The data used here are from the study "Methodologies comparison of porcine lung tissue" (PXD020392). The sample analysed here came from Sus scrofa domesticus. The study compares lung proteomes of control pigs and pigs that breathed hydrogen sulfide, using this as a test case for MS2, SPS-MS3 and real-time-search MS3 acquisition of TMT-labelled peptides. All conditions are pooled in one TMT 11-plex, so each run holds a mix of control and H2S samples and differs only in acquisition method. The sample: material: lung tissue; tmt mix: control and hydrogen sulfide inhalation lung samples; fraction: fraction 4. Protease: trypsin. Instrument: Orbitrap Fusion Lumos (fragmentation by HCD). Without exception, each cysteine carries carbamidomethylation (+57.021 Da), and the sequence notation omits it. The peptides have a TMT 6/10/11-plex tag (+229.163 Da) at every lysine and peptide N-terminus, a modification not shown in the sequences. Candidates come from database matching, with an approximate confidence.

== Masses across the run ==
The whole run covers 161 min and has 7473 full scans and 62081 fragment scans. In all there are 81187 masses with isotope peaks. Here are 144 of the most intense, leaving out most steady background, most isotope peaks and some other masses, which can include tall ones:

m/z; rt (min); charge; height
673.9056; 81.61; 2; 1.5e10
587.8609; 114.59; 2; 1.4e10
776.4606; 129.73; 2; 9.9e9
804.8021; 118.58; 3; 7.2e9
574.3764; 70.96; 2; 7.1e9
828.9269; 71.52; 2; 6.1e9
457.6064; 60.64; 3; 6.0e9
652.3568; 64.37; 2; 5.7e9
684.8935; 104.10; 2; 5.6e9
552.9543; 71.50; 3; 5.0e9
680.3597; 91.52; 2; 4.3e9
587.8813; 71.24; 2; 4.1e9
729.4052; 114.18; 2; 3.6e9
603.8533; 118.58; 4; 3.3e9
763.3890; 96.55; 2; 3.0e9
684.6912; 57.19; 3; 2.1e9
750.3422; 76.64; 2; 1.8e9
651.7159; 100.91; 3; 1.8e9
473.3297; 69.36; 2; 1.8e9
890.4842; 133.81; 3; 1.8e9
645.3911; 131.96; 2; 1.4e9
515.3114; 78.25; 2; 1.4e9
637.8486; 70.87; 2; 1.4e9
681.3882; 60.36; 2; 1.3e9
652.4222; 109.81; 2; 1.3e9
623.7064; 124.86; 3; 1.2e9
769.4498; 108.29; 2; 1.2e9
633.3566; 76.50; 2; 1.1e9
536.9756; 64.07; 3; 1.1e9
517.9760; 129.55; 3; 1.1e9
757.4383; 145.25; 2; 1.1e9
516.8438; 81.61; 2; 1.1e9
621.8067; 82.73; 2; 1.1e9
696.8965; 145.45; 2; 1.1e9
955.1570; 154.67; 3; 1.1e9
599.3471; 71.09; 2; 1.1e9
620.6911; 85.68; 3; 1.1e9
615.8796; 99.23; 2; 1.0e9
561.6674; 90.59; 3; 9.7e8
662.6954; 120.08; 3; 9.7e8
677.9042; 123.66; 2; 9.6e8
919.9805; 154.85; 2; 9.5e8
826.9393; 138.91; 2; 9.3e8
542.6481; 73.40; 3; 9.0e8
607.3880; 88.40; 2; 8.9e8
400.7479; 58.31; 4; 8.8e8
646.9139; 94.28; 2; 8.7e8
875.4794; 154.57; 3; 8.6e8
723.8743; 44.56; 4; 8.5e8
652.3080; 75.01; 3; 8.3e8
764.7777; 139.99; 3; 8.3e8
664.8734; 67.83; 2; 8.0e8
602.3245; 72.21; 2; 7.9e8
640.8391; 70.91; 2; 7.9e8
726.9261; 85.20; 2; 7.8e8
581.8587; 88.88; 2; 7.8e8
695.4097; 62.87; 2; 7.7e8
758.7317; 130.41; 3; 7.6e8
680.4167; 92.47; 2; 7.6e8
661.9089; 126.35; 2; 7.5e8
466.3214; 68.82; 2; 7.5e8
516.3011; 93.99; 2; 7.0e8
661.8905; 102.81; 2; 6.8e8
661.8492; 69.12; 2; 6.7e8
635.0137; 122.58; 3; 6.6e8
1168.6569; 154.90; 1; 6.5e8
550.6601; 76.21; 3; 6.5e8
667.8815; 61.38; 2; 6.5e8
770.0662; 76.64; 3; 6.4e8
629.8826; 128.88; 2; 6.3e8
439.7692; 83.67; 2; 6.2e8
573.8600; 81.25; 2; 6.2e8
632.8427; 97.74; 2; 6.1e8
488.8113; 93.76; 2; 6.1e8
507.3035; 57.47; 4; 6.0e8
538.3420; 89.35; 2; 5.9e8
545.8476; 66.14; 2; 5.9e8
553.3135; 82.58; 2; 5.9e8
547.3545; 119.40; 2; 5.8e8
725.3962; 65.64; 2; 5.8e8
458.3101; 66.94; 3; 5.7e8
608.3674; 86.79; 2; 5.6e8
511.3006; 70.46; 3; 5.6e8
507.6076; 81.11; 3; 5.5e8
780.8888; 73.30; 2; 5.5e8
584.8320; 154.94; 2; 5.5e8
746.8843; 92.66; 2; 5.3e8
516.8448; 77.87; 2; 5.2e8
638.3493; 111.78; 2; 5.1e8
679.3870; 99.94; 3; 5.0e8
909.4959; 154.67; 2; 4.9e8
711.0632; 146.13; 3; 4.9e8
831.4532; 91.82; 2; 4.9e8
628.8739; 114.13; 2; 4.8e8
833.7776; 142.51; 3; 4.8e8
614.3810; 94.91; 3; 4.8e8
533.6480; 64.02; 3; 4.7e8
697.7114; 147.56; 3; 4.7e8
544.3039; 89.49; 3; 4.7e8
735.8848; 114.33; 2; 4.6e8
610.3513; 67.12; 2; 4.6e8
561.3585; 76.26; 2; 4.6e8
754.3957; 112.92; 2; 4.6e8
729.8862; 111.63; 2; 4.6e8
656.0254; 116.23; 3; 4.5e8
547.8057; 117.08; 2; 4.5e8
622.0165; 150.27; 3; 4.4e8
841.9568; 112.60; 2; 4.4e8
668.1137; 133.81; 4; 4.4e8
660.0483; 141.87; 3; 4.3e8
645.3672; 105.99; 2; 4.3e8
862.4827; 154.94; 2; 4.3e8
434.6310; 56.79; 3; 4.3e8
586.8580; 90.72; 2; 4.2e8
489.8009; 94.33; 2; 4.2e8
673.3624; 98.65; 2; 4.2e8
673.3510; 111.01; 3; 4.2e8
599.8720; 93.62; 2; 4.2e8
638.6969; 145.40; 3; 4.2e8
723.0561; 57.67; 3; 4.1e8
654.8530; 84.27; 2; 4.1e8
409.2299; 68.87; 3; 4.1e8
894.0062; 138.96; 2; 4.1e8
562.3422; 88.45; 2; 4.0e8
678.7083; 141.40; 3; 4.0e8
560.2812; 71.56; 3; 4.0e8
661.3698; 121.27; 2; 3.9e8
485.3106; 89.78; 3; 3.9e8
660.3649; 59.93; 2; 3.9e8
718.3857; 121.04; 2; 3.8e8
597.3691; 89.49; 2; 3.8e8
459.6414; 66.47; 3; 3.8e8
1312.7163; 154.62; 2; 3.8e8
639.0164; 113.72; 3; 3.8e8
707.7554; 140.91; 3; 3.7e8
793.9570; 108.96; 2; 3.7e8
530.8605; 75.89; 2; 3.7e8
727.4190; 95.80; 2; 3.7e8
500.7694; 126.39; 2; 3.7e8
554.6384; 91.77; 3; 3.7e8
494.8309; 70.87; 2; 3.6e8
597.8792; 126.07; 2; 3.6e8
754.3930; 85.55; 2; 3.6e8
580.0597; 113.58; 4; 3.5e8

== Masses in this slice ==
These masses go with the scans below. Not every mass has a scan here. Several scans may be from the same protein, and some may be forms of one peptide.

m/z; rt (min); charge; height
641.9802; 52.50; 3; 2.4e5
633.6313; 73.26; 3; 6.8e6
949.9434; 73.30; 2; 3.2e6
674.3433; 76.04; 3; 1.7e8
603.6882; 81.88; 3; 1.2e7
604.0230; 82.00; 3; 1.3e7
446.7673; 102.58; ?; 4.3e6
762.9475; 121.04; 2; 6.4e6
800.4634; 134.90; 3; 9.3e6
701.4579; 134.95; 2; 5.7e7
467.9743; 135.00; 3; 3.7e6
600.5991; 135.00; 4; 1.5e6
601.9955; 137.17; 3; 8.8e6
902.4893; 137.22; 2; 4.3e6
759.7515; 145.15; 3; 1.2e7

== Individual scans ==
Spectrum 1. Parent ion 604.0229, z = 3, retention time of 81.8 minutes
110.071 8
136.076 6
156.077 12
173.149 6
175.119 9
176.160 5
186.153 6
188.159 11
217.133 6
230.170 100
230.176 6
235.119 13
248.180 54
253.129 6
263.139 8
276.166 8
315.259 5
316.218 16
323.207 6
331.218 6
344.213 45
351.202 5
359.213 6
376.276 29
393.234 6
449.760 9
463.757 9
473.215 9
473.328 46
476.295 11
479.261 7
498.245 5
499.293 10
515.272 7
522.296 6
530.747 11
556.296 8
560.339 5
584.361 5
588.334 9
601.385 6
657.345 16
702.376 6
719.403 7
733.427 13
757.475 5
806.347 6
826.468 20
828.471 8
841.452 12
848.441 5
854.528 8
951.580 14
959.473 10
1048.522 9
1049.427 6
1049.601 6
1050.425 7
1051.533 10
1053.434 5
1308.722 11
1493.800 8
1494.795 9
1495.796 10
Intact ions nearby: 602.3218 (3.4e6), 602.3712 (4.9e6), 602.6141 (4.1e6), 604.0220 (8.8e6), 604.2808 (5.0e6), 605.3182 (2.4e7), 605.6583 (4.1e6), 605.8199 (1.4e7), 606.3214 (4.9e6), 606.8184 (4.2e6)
Peptide candidates: {"NPFNRPPGVQPK via the M+1 peak": "99%"}
Source protein: Tyrosine-protein kinase SYK (SYK, Q00655)
Peaks accounted for:
110.071 8 n/a
136.076 6 n/a
156.077 12 n/a
173.149 6 n/a
175.119 9 n/a
176.160 5 n/a
186.153 6 n/a
188.159 11 n/a
217.133 6 n/a
230.170 100 tag ion
230.176 6 n/a
235.119 13 n/a
248.180 54 n/a
253.129 6 n/a
263.139 8 n/a
276.166 8 n/a
315.259 5 n/a
316.218 16 a1+
323.207 6 n/a
331.218 6 n/a
344.213 45 b1+
351.202 5 internal PPGV
359.213 6 n/a
376.276 29 y1+
393.234 6 n/a
449.760 9 n/a
463.757 9 n/a
473.215 9 n/a
473.328 46 y2+
476.295 11 y7++
479.261 7 internal PPGVQ
498.245 5 n/a
499.293 10 n/a
515.272 7 internal PFNR
522.296 6 n/a
530.747 11 n/a
556.296 8 n/a
560.339 5 a3+
584.361 5 y3-NH3+
588.334 9 b3+
601.385 6 y3+
657.345 16 n/a
702.376 6 b4+
719.403 7 n/a
733.427 13 y11++
757.475 5 y5+
806.347 6 n/a
826.468 20 n/a
828.471 8 n/a
841.452 12 b5-NH3+
848.441 5 n/a
854.528 8 y6+
951.580 14 y7+
959.473 10 n/a
1048.522 9 n/a
1049.427 6 n/a
1049.601 6 n/a
1050.425 7 n/a
1051.533 10 n/a
1053.434 5 n/a
1308.722 11 n/a
1493.800 8 n/a
1494.795 9 n/a
1495.796 10 n/a

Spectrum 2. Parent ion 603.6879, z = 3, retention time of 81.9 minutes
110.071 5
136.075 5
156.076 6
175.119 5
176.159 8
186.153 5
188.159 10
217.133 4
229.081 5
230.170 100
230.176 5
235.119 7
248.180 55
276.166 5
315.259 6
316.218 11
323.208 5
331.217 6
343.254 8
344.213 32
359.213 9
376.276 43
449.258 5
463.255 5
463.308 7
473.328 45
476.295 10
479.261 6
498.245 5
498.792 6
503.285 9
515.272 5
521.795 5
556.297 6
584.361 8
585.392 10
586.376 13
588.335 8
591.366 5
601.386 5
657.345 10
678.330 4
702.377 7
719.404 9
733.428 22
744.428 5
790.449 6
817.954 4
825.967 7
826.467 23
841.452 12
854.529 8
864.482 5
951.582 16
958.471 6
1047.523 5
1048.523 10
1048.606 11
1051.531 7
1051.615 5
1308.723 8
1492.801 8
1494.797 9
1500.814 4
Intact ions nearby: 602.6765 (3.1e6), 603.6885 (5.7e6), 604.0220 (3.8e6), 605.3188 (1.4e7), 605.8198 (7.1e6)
Peptide candidates: {"NPFNRPPGVQPK": "99%"}
Source protein: Tyrosine-protein kinase SYK (SYK, Q00655)
Peaks accounted for:
110.071 5 n/a
136.075 5 n/a
156.076 6 n/a
175.119 5 n/a
176.159 8 n/a
186.153 5 n/a
188.159 10 n/a
217.133 4 n/a
229.081 5 n/a
230.170 100 tag ion
230.176 5 n/a
235.119 7 n/a
248.180 55 n/a
276.166 5 n/a
315.259 6 n/a
316.218 11 a1+
323.208 5 n/a
331.217 6 n/a
343.254 8 n/a
344.213 32 b1+
359.213 9 n/a
376.276 43 y1+
449.258 5 n/a
463.255 5 n/a
463.308 7 n/a
473.328 45 y2+
476.295 10 y7++
479.261 6 internal PPGVQ
498.245 5 n/a
498.792 6 n/a
503.285 9 n/a
515.272 5 internal PFNR
521.795 5 n/a
556.297 6 n/a
584.361 8 y3-NH3+
585.392 10 n/a
586.376 13 n/a
588.335 8 b3+
591.366 5 n/a
601.386 5 y3+
657.345 10 n/a
678.330 4 n/a
702.377 7 b4+
719.404 9 n/a
733.428 22 y11++
744.428 5 n/a
790.449 6 n/a
817.954 4 n/a
825.967 7 n/a
826.467 23 n/a
841.452 12 b5-NH3+
854.529 8 y6+
864.482 5 n/a
951.582 16 y7+
958.471 6 n/a
1047.523 5 n/a
1048.523 10 n/a
1048.606 11 n/a
1051.531 7 n/a
1051.615 5 n/a
1308.723 8 n/a
1492.801 8 n/a
1494.797 9 n/a
1500.814 4 n/a

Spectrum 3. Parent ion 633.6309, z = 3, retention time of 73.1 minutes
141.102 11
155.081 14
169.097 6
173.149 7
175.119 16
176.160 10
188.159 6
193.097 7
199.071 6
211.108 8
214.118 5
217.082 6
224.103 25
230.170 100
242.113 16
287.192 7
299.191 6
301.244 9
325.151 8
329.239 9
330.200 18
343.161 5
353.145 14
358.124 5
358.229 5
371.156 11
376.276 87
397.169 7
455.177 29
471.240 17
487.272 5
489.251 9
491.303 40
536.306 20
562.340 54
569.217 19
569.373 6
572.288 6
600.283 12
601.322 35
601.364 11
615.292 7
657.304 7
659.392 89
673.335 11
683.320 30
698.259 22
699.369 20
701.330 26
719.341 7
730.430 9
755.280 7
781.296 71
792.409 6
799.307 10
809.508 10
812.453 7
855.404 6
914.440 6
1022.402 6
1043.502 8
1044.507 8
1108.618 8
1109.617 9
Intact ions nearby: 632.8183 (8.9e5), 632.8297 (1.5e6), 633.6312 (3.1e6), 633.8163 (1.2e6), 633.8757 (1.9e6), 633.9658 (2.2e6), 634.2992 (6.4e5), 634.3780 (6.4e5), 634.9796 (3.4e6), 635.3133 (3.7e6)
Peptide candidates: {"S(ph)GDETPGSEAPADK": "99%"}
Source protein: Heterogeneous nuclear ribonucleoprotein U-like protein 2 (A0A4X1VK55)
Peaks accounted for:
141.102 11 internal AP-CO
155.081 14 internal PG
169.097 6 internal AP
173.149 7 n/a
175.119 16 n/a
176.160 10 n/a
188.159 6 n/a
193.097 7 n/a
199.071 6 internal SE-H2O
211.108 8 n/a
214.118 5 n/a
217.082 6 internal SE
224.103 25 internal PGS-H2O
230.170 100 tag ion
242.113 16 internal PGS
287.192 7 n/a
299.191 6 n/a
301.244 9 n/a
325.151 8 n/a
329.239 9 n/a
330.200 18 y4++
343.161 5 internal TPGS
353.145 14 n/a
358.124 5 n/a
358.229 5 n/a
371.156 11 internal PGSE
376.276 87 y1+
397.169 7 b1+
455.177 29 n/a
471.240 17 b3-H3PO4+
487.272 5 n/a
489.251 9 n/a
491.303 40 y2+
536.306 20 n/a
562.340 54 y3+
569.217 19 b3+
569.373 6 n/a
572.288 6 n/a
600.283 12 b4-H3PO4+
601.322 35 y10++
601.364 11 n/a
615.292 7 n/a
657.304 7 n/a
659.392 89 y4+
673.335 11 n/a
683.320 30 n/a
698.259 22 b4+
699.369 20 n/a
701.330 26 b5-H3PO4+
719.341 7 n/a
730.430 9 y5+
755.280 7 n/a
781.296 71 b5-H2O+
792.409 6 n/a
799.307 10 b5+
809.508 10 n/a
812.453 7 n/a
855.404 6 b7-H3PO4+
914.440 6 n/a
1022.402 6 b8-H2O+
1043.502 8 n/a
1044.507 8 n/a
1108.618 8 n/a
1109.617 9 n/a

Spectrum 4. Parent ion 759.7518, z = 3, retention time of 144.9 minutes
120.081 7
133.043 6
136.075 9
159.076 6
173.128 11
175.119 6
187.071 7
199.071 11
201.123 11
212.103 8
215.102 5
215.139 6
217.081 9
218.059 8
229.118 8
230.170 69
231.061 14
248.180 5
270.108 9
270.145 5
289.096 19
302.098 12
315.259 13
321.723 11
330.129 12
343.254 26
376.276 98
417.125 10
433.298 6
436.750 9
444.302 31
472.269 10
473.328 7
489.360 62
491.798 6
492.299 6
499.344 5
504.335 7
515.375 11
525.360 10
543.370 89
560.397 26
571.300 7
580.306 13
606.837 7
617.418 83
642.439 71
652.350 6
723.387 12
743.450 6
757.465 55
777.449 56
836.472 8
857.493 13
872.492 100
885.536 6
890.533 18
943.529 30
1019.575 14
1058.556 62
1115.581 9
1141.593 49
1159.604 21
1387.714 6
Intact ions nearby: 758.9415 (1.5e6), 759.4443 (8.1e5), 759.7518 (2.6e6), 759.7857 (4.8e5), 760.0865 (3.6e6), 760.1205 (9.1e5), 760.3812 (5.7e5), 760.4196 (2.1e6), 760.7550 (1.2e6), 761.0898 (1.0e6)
Peptide candidates: {"ITVVDDADTVELCGALK": "60%", "ITVVDDADTVEICGALK": "35%"}
Source protein: Glycerol-3-phosphate dehydrogenase [NAD(+)] (GPD1L, A0A8D1BRW0)
Peaks accounted for, assuming the first:
120.081 7 n/a
133.043 6 Imm-C(cam)
136.075 9 n/a
159.076 6 internal DA-CO
173.128 11 internal TV-CO
175.119 6 n/a
187.071 7 internal DA
199.071 11 internal DT-H2O
201.123 11 internal TV
212.103 8 n/a
215.102 5 internal VD
215.139 6 n/a
217.081 9 internal DT
218.059 8 internal CG
229.118 8 internal VE
230.170 69 tag ion
231.061 14 internal DD
248.180 5 n/a
270.108 9 n/a
270.145 5 n/a
289.096 19 internal CGA
302.098 12 internal DDA
315.259 13 a1+
321.723 11 n/a
330.129 12 internal VDD
343.254 26 b1+
376.276 98 y1+
417.125 10 internal DDAD
433.298 6 n/a
436.750 9 n/a
444.302 31 b2+
472.269 10 n/a
473.328 7 n/a
489.360 62 y2+
491.798 6 n/a
492.299 6 n/a
499.344 5 n/a
504.335 7 n/a
515.375 11 a3+
525.360 10 b3-H2O+
543.370 89 b3+
560.397 26 y3+
571.300 7 n/a
580.306 13 n/a
606.837 7 n/a
617.418 83 y4+
642.439 71 b4+
652.350 6 n/a
723.387 12 n/a
743.450 6 n/a
757.465 55 b5+
777.449 56 y5+
836.472 8 n/a
857.493 13 n/a
872.492 100 b6+
885.536 6 n/a
890.533 18 y6+
943.529 30 b7+
1019.575 14 y7+
1058.556 62 b8+
1115.581 9 n/a
1141.593 49 b9-H2O+
1159.604 21 b9+
1387.714 6 b11+

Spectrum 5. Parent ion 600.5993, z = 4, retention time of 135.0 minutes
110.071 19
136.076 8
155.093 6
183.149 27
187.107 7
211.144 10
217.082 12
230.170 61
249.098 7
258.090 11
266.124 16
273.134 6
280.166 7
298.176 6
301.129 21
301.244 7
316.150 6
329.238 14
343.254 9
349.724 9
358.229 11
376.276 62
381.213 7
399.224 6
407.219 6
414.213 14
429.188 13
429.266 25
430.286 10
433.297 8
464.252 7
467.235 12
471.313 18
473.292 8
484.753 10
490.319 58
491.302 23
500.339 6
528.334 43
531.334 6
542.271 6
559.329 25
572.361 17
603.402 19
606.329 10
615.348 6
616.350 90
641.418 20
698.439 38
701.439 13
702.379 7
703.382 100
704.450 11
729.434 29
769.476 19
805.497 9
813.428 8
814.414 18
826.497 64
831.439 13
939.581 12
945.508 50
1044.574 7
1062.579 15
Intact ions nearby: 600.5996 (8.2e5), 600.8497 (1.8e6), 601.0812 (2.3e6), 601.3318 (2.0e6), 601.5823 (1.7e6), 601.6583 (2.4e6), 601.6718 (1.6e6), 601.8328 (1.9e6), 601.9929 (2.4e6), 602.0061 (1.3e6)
Peptide candidates: {"QAVLGAGLPISTPCTTINK": "99%"}
Source protein: Acetyl-CoA acetyltransferase, mitochondrial (ACAT1, A0A4X1UUQ1)
Peaks accounted for:
110.071 19 n/a
136.076 8 n/a
155.093 6 n/a
183.149 27 n/a
187.107 7 n/a
211.144 10 n/a
217.082 12 n/a
230.170 61 tag ion
249.098 7 n/a
258.090 11 n/a
266.124 16 n/a
273.134 6 n/a
280.166 7 internal PIS-H2O
298.176 6 internal PIS
301.129 21 n/a
301.244 7 n/a
316.150 6 n/a
329.238 14 n/a
343.254 9 n/a
349.724 9 n/a
358.229 11 b1+
376.276 62 y1+
381.213 7 n/a
399.224 6 internal PIST
407.219 6 n/a
414.213 14 n/a
429.188 13 n/a
429.266 25 b2+
430.286 10 n/a
433.297 8 n/a
464.252 7 n/a
467.235 12 n/a
471.313 18 n/a
473.292 8 y2-NH3+
484.753 10 n/a
490.319 58 y2+
491.302 23 n/a
500.339 6 a3+
528.334 43 b3+
531.334 6 n/a
542.271 6 n/a
559.329 25 n/a
572.361 17 n/a
603.402 19 y3+
606.329 10 n/a
615.348 6 n/a
616.350 90 n/a
641.418 20 b4+
698.439 38 b5+
701.439 13 n/a
702.379 7 n/a
703.382 100 n/a
704.450 11 y4+
729.434 29 n/a
769.476 19 b6+
805.497 9 y5+
813.428 8 n/a
814.414 18 n/a
826.497 64 b7+
831.439 13 n/a
939.581 12 b8+
945.508 50 n/a
1044.574 7 y7-H2O+
1062.579 15 y7+
Probably co-isolated: VTEGLTDVILYHQPDDK, 4+, precursor 601.08. Ions: b2+ at 430.286, y2+ at 491.302, b3+ at 559.329, y3+ at 606.329, b4+ at 616.350, y4+ at 703.382, b5+ at 729.434, y5+ at 831.439, b7+ at 945.508

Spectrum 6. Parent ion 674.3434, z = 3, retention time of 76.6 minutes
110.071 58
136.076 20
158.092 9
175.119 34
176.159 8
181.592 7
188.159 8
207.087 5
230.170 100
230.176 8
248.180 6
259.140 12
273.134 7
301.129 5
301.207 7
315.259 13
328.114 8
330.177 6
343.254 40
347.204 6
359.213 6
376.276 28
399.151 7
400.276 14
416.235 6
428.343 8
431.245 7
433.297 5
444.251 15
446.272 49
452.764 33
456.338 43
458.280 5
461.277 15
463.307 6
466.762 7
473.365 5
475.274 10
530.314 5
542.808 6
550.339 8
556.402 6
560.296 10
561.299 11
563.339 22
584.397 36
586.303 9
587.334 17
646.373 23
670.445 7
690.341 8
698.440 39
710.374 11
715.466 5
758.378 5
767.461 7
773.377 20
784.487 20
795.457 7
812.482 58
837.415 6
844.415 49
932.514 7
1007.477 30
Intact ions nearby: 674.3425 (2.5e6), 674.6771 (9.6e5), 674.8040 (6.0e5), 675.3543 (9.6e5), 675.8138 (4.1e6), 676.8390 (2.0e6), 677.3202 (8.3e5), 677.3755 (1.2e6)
Peptide candidates: unassigned

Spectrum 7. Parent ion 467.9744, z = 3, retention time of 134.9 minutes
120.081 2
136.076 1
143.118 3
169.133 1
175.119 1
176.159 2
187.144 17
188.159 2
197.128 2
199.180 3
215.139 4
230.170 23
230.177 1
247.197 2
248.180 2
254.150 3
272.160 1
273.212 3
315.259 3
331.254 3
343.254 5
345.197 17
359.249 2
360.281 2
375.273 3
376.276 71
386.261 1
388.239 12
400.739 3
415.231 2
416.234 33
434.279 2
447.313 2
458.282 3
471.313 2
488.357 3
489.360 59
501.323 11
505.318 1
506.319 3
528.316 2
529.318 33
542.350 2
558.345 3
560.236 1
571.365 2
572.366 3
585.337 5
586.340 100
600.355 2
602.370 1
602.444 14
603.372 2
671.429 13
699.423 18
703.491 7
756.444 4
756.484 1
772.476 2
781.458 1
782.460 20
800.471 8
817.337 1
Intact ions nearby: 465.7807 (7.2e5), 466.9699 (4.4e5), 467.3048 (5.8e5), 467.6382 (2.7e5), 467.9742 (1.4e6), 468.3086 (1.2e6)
Peptide candidates: {"DALGITLIK": "99%"}
Source protein: Glycerol-3-phosphate dehydrogenase [NAD(+)] (GPD1L, A0A8D1BRW0)
Peaks accounted for:
120.081 2 n/a
136.076 1 n/a
143.118 3 n/a
169.133 1 n/a
175.119 1 n/a
176.159 2 n/a
187.144 17 internal IT-CO
188.159 2 n/a
197.128 2 internal IT-H2O
199.180 3 n/a
215.139 4 internal IT
230.170 23 tag ion
230.177 1 n/a
247.197 2 n/a
248.180 2 n/a
254.150 3 internal GIT-H2O
272.160 1 internal GIT
273.212 3 n/a
315.259 3 n/a
331.254 3 n/a
343.254 5 n/a
345.197 17 b1+
359.249 2 y1-NH3+
360.281 2 n/a
375.273 3 n/a
376.276 71 y1+
386.261 1 n/a
388.239 12 a2+
400.739 3 n/a
415.231 2 n/a
416.234 33 b2+
434.279 2 n/a
447.313 2 n/a
458.282 3 n/a
471.313 2 n/a
488.357 3 n/a
489.360 59 y2+
501.323 11 a3+
505.318 1 n/a
506.319 3 n/a
528.316 2 n/a
529.318 33 b3+
542.350 2 n/a
558.345 3 a4+
560.236 1 n/a
571.365 2 n/a
572.366 3 n/a
585.337 5 n/a
586.340 100 b4+
600.355 2 n/a
602.370 1 n/a
602.444 14 y3+
603.372 2 n/a
671.429 13 a5+
699.423 18 b5+
703.491 7 y4+
756.444 4 n/a
756.484 1 n/a
772.476 2 a6+
781.458 1 n/a
782.460 20 b6-H2O+
800.471 8 b6+
817.337 1 n/a

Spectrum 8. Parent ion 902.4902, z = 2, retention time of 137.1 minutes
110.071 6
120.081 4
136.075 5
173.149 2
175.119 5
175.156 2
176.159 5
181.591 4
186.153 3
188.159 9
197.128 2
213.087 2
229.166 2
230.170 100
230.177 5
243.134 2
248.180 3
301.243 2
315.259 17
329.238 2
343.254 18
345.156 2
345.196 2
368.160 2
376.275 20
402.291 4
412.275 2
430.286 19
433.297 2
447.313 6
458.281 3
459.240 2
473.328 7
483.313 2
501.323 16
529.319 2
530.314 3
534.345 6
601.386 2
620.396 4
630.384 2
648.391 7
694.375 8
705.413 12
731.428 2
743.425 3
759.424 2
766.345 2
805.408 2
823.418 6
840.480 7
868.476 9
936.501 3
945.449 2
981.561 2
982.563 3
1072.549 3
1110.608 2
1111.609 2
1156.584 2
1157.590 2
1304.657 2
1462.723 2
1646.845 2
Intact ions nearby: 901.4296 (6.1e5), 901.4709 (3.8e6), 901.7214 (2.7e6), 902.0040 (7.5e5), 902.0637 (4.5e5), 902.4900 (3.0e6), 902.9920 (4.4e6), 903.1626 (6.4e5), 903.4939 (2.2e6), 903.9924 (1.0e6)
Peptide candidates: {"ISAFGYLECSAK": "99%"}
Source protein: Ras homolog family member C (RHOC, A0A8W4FKM4)
Peaks accounted for:
110.071 6 n/a
120.081 4 Imm-F
136.075 5 Imm-Y
173.149 2 n/a
175.119 5 n/a
175.156 2 n/a
176.159 5 n/a
181.591 4 n/a
186.153 3 n/a
188.159 9 n/a
197.128 2 n/a
213.087 2 n/a
229.166 2 n/a
230.170 100 tag ion
230.177 5 n/a
243.134 2 internal LE
248.180 3 n/a
301.243 2 n/a
315.259 17 a1+
329.238 2 n/a
343.254 18 b1+
345.156 2 n/a
345.196 2 n/a
368.160 2 internal FGY
376.275 20 y1+
402.291 4 a2+
412.275 2 b2-H2O+
430.286 19 b2+
433.297 2 n/a
447.313 6 y2+
458.281 3 n/a
459.240 2 n/a
473.328 7 a3+
483.313 2 b3-H2O+
501.323 16 b3+
529.319 2 n/a
530.314 3 n/a
534.345 6 y3+
601.386 2 n/a
620.396 4 a4+
630.384 2 b4-H2O+
648.391 7 b4+
694.375 8 y4+
705.413 12 b5+
731.428 2 n/a
743.425 3 n/a
759.424 2 n/a
766.345 2 n/a
805.408 2 y5-H2O+
823.418 6 y5+
840.480 7 a6+
868.476 9 b6+
936.501 3 y6+
945.449 2 n/a
981.561 2 b7+
982.563 3 n/a
1072.549 3 n/a
1110.608 2 b8+
1111.609 2 n/a
1156.584 2 y8+
1157.590 2 y8+ M+1
1304.657 2 n/a
1462.723 2 n/a
1646.845 2 n/a

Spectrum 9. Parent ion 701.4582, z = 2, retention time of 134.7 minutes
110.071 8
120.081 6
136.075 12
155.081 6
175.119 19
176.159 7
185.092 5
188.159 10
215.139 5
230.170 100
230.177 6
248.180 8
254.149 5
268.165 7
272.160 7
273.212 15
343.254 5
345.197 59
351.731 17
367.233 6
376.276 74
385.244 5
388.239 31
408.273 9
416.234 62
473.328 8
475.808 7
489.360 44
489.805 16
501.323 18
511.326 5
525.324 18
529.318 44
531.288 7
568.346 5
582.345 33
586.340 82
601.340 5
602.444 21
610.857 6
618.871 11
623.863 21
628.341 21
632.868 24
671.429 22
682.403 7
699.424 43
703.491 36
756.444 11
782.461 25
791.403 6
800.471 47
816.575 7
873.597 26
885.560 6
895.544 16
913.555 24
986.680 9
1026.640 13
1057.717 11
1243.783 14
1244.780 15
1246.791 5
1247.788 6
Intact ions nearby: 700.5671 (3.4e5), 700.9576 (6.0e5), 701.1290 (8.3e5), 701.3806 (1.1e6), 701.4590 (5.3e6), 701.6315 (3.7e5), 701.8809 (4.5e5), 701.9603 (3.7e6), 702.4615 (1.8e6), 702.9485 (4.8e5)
The same neutral mass as scan 7, at another charge and at about the same time. Recurring here: scan 7's b3+, b4+, b5+, b6+, y1+, y2+, y3+ and y4+.
Peptide candidates: {"DALGITLIK": "99%"}
Source protein: Glycerol-3-phosphate dehydrogenase [NAD(+)] (GPD1L, A0A8D1BRW0)
Peaks accounted for:
110.071 8 n/a
120.081 6 n/a
136.075 12 n/a
155.081 6 n/a
175.119 19 n/a
176.159 7 n/a
185.092 5 n/a
188.159 10 n/a
215.139 5 internal IT
230.170 100 tag ion
230.177 6 n/a
248.180 8 n/a
254.149 5 internal GIT-H2O
268.165 7 n/a
272.160 7 internal GIT
273.212 15 n/a
343.254 5 n/a
345.197 59 b1+
351.731 17 n/a
367.233 6 n/a
376.276 74 y1+
385.244 5 internal LGIT
388.239 31 a2+
408.273 9 n/a
416.234 62 b2+
473.328 8 n/a
475.808 7 n/a
489.360 44 y2+
489.805 16 n/a
501.323 18 a3+
511.326 5 n/a
525.324 18 n/a
529.318 44 b3+
531.288 7 n/a
568.346 5 n/a
582.345 33 n/a
586.340 82 b4+
601.340 5 n/a
602.444 21 y3+
610.857 6 n/a
618.871 11 n/a
623.863 21 n/a
628.341 21 n/a
632.868 24 n/a
671.429 22 a5+
682.403 7 n/a
699.424 43 b5+
703.491 36 y4+
756.444 11 n/a
782.461 25 b6-H2O+
791.403 6 n/a
800.471 47 b6+
816.575 7 y5+
873.597 26 y6+
885.560 6 a7+
895.544 16 b7-H2O+
913.555 24 b7+
986.680 9 y7+
1026.640 13 b8+
1057.717 11 y8+
1243.783 14 n/a
1244.780 15 n/a
1246.791 5 n/a
1247.788 6 n/a

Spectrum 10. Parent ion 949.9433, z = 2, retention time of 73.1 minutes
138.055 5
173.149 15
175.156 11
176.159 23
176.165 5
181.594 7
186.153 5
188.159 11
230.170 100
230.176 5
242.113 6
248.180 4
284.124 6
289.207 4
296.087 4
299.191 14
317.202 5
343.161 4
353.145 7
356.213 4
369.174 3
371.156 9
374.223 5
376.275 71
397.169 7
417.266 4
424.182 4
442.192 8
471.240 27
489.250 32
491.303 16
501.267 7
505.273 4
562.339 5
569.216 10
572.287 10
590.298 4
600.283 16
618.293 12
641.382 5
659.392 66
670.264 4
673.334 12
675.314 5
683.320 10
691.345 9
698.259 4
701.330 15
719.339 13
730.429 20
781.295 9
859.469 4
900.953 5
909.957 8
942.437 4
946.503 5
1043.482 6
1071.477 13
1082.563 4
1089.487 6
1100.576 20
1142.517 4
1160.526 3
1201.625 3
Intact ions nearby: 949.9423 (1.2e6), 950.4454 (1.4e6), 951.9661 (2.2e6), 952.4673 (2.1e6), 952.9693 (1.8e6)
Same neutral mass as scan 3, in a different charge state and at about the same time. Recurring here: scan 3's b1+, b3+, b4+, y1+, y2+, y3+, y4+ and y5+.
Peptide candidates: {"S(ph)GDETPGSEAPADK": "90%"}
Source protein: Heterogeneous nuclear ribonucleoprotein U-like protein 2 (A0A4X1VK55)
Peaks accounted for:
138.055 5 n/a
173.149 15 n/a
175.156 11 n/a
176.159 23 n/a
176.165 5 n/a
181.594 7 n/a
186.153 5 n/a
188.159 11 n/a
230.170 100 tag ion
230.176 5 n/a
242.113 6 internal PGS
248.180 4 n/a
284.124 6 internal PAD
289.207 4 n/a
296.087 4 n/a
299.191 14 n/a
317.202 5 n/a
343.161 4 internal TPGS
353.145 7 n/a
356.213 4 b2-H3PO4+
369.174 3 a1+
371.156 9 internal PGSE
374.223 5 n/a
376.275 71 y1+
397.169 7 b1+
417.266 4 n/a
424.182 4 n/a
442.192 8 internal PGSEA
471.240 27 b3-H3PO4+
489.250 32 n/a
491.303 16 y2+
501.267 7 n/a
505.273 4 n/a
562.339 5 y3+
569.216 10 b3+
572.287 10 n/a
590.298 4 n/a
600.283 16 b4-H3PO4+
618.293 12 n/a
641.382 5 y4-H2O+
659.392 66 y4+
670.264 4 a4+
673.334 12 n/a
675.314 5 n/a
683.320 10 n/a
691.345 9 n/a
698.259 4 b4+
701.330 15 b5-H3PO4+
719.339 13 n/a
730.429 20 y5+
781.295 9 b5-H2O+
859.469 4 y6+
900.953 5 precursor-H3PO4++
909.957 8 n/a
942.437 4 b8-H3PO4+
946.503 5 y7+
1043.482 6 n/a
1071.477 13 b9-H3PO4+
1082.563 4 y9-H2O+
1089.487 6 n/a
1100.576 20 y9+
1142.517 4 b10-H3PO4+
1160.526 3 n/a
1201.625 3 y10+

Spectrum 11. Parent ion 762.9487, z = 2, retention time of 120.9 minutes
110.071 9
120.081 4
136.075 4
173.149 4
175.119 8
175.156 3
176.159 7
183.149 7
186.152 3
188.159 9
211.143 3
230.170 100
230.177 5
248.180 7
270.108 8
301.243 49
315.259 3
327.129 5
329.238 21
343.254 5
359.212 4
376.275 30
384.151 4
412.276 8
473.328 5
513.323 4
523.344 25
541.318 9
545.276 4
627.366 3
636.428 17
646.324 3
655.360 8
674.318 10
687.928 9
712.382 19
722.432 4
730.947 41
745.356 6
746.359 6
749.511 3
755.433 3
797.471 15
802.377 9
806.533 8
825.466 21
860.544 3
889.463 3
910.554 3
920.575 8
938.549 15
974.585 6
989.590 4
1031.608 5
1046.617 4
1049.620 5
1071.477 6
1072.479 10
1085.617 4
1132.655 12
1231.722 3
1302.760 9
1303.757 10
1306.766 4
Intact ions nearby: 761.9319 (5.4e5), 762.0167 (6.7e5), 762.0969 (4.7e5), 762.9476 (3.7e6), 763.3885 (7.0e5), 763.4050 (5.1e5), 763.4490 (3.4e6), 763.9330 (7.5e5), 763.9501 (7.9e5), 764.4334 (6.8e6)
Peptide candidates: {"VM(ox)ENGLLFK": "99%"}
Source protein: Glycerol-3-phosphate dehydrogenase [NAD(+)] (GPD1L, A0A8D1BRW0)
Peaks accounted for:
110.071 9 n/a
120.081 4 Imm-F
136.075 4 n/a
173.149 4 n/a
175.119 8 n/a
175.156 3 n/a
176.159 7 n/a
183.149 7 n/a
186.152 3 n/a
188.159 9 n/a
211.143 3 n/a
230.170 100 tag ion
230.177 5 n/a
248.180 7 n/a
270.108 8 n/a
301.243 49 a1+
315.259 3 n/a
327.129 5 n/a
329.238 21 b1+
343.254 5 n/a
359.212 4 n/a
376.275 30 y1+
384.151 4 n/a
412.276 8 b2-CH4SO+
473.328 5 n/a
513.323 4 n/a
523.344 25 y2+
541.318 9 b3-CH4SO+
545.276 4 n/a
627.366 3 n/a
636.428 17 y3+
646.324 3 n/a
655.360 8 b4-CH4SO+
674.318 10 n/a
687.928 9 n/a
712.382 19 b5-CH4SO+
722.432 4 n/a
730.947 41 precursor-CH4SO++
745.356 6 n/a
746.359 6 n/a
749.511 3 y4+
755.433 3 n/a
797.471 15 n/a
802.377 9 n/a
806.533 8 y5+
825.466 21 b6-CH4SO+
860.544 3 n/a
889.463 3 b6+
910.554 3 n/a
920.575 8 y6+
938.549 15 b7-CH4SO+
974.585 6 n/a
989.590 4 n/a
1031.608 5 y7-H2O+
1046.617 4 n/a
1049.620 5 y7+
1071.477 6 n/a
1072.479 10 n/a
1085.617 4 b8-CH4SO+
1132.655 12 y8-CH4SO+
1231.722 3 n/a
1302.760 9 n/a
1303.757 10 n/a
1306.766 4 n/a

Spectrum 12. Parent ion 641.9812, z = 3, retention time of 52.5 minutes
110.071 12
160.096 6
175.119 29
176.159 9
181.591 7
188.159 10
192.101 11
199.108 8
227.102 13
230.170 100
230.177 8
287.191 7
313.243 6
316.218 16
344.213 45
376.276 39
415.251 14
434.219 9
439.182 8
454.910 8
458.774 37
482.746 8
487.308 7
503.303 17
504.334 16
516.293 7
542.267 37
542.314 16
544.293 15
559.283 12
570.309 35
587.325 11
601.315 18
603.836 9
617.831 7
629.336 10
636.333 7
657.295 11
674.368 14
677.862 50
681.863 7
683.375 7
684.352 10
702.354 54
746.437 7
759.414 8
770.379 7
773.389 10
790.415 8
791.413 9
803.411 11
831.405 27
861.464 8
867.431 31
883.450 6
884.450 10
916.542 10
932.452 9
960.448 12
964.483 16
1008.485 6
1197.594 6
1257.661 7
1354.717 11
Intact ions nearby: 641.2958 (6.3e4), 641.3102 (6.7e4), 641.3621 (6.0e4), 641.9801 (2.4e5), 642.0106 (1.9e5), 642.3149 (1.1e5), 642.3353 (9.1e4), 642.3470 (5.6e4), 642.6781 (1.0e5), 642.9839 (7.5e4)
Peptide candidates: {"GQEGTEEPPLDHTER": "99%"}
Source protein: C1q domain-containing protein (C1QTNF1, A0A8D1D5J0)
Peaks accounted for:
110.071 12 Imm-H
160.096 6 n/a
175.119 29 y1+
176.159 9 n/a
181.591 7 n/a
188.159 10 n/a
192.101 11 n/a
199.108 8 n/a
227.102 13 n/a
230.170 100 tag ion
230.177 8 n/a
287.191 7 b1+
313.243 6 n/a
316.218 16 n/a
344.213 45 n/a
376.276 39 n/a
415.251 14 b2+
434.219 9 y7++
439.182 8 n/a
454.910 8 n/a
458.774 37 n/a
482.746 8 y8++
487.308 7 n/a
503.303 17 n/a
504.334 16 n/a
516.293 7 a3+
542.267 37 y4+
542.314 16 n/a
544.293 15 b3+
559.283 12 n/a
570.309 35 n/a
587.325 11 n/a
601.315 18 b4+
603.836 9 n/a
617.831 7 n/a
629.336 10 n/a
636.333 7 n/a
657.295 11 y5+
674.368 14 n/a
677.862 50 n/a
681.863 7 n/a
683.375 7 n/a
684.352 10 b5-H2O+
702.354 54 n/a
746.437 7 n/a
759.414 8 n/a
770.379 7 y6+
773.389 10 n/a
790.415 8 n/a
791.413 9 n/a
803.411 11 a6+
831.405 27 b6+
861.464 8 n/a
867.431 31 y7+
883.450 6 n/a
884.450 10 n/a
916.542 10 n/a
932.452 9 a7+
960.448 12 b7+
964.483 16 y8+
1008.485 6 n/a
1197.594 6 n/a
1257.661 7 n/a
1354.717 11 n/a
Probably co-isolated: NPEPPEDKPASER, 3+, precursor 642.01. Ions: y5+ at 559.283, b3+ at 570.309, y6+ at 916.542, b7+ at 1008.485, y9+ at 1257.661, y10+ at 1354.717

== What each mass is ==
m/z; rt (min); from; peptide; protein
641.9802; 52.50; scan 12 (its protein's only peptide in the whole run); GQEGTEEPPLDHTER; C1QTNF1 (rests on one peptide)
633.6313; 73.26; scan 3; S(ph)GDETPGSEAPADK; Heterogeneous nuclear ribonucleoprotein U-like protein 2 (A0A4X1VK55)
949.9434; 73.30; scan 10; S(ph)GDETPGSEAPADK; Heterogeneous nuclear ribonucleoprotein U-like protein 2 (A0A4X1VK55)
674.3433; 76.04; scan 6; unknown; -
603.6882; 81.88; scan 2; NPFNRPPGVQPK; SYK
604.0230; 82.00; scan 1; NPFNRPPGVQPK via the M+1 peak; SYK
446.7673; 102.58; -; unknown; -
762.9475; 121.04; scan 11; VM(ox)ENGLLFK; GPD1L
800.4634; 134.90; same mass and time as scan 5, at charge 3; QAVLGAGLPISTPCTTINK; ACAT1
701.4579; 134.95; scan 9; DALGITLIK; GPD1L
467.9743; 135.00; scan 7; DALGITLIK; GPD1L
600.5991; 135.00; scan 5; QAVLGAGLPISTPCTTINK; ACAT1
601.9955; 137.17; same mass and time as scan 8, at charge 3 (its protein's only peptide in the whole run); ISAFGYLECSAK; RHOC (rests on one peptide)
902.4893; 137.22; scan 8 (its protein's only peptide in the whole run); ISAFGYLECSAK; RHOC (rests on one peptide)
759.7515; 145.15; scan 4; ITVVDDADTVELCGALK (I or L uncertain); GPD1L

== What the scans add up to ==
- Scans 4, 7, 9 and 11: 3 peptides of Glycerol-3-phosphate dehydrogenase [NAD(+)] (GPD1L, A0A8D1BRW0). These scans cover residues 143-151, 201-209 and 219-235 of its 380 residues.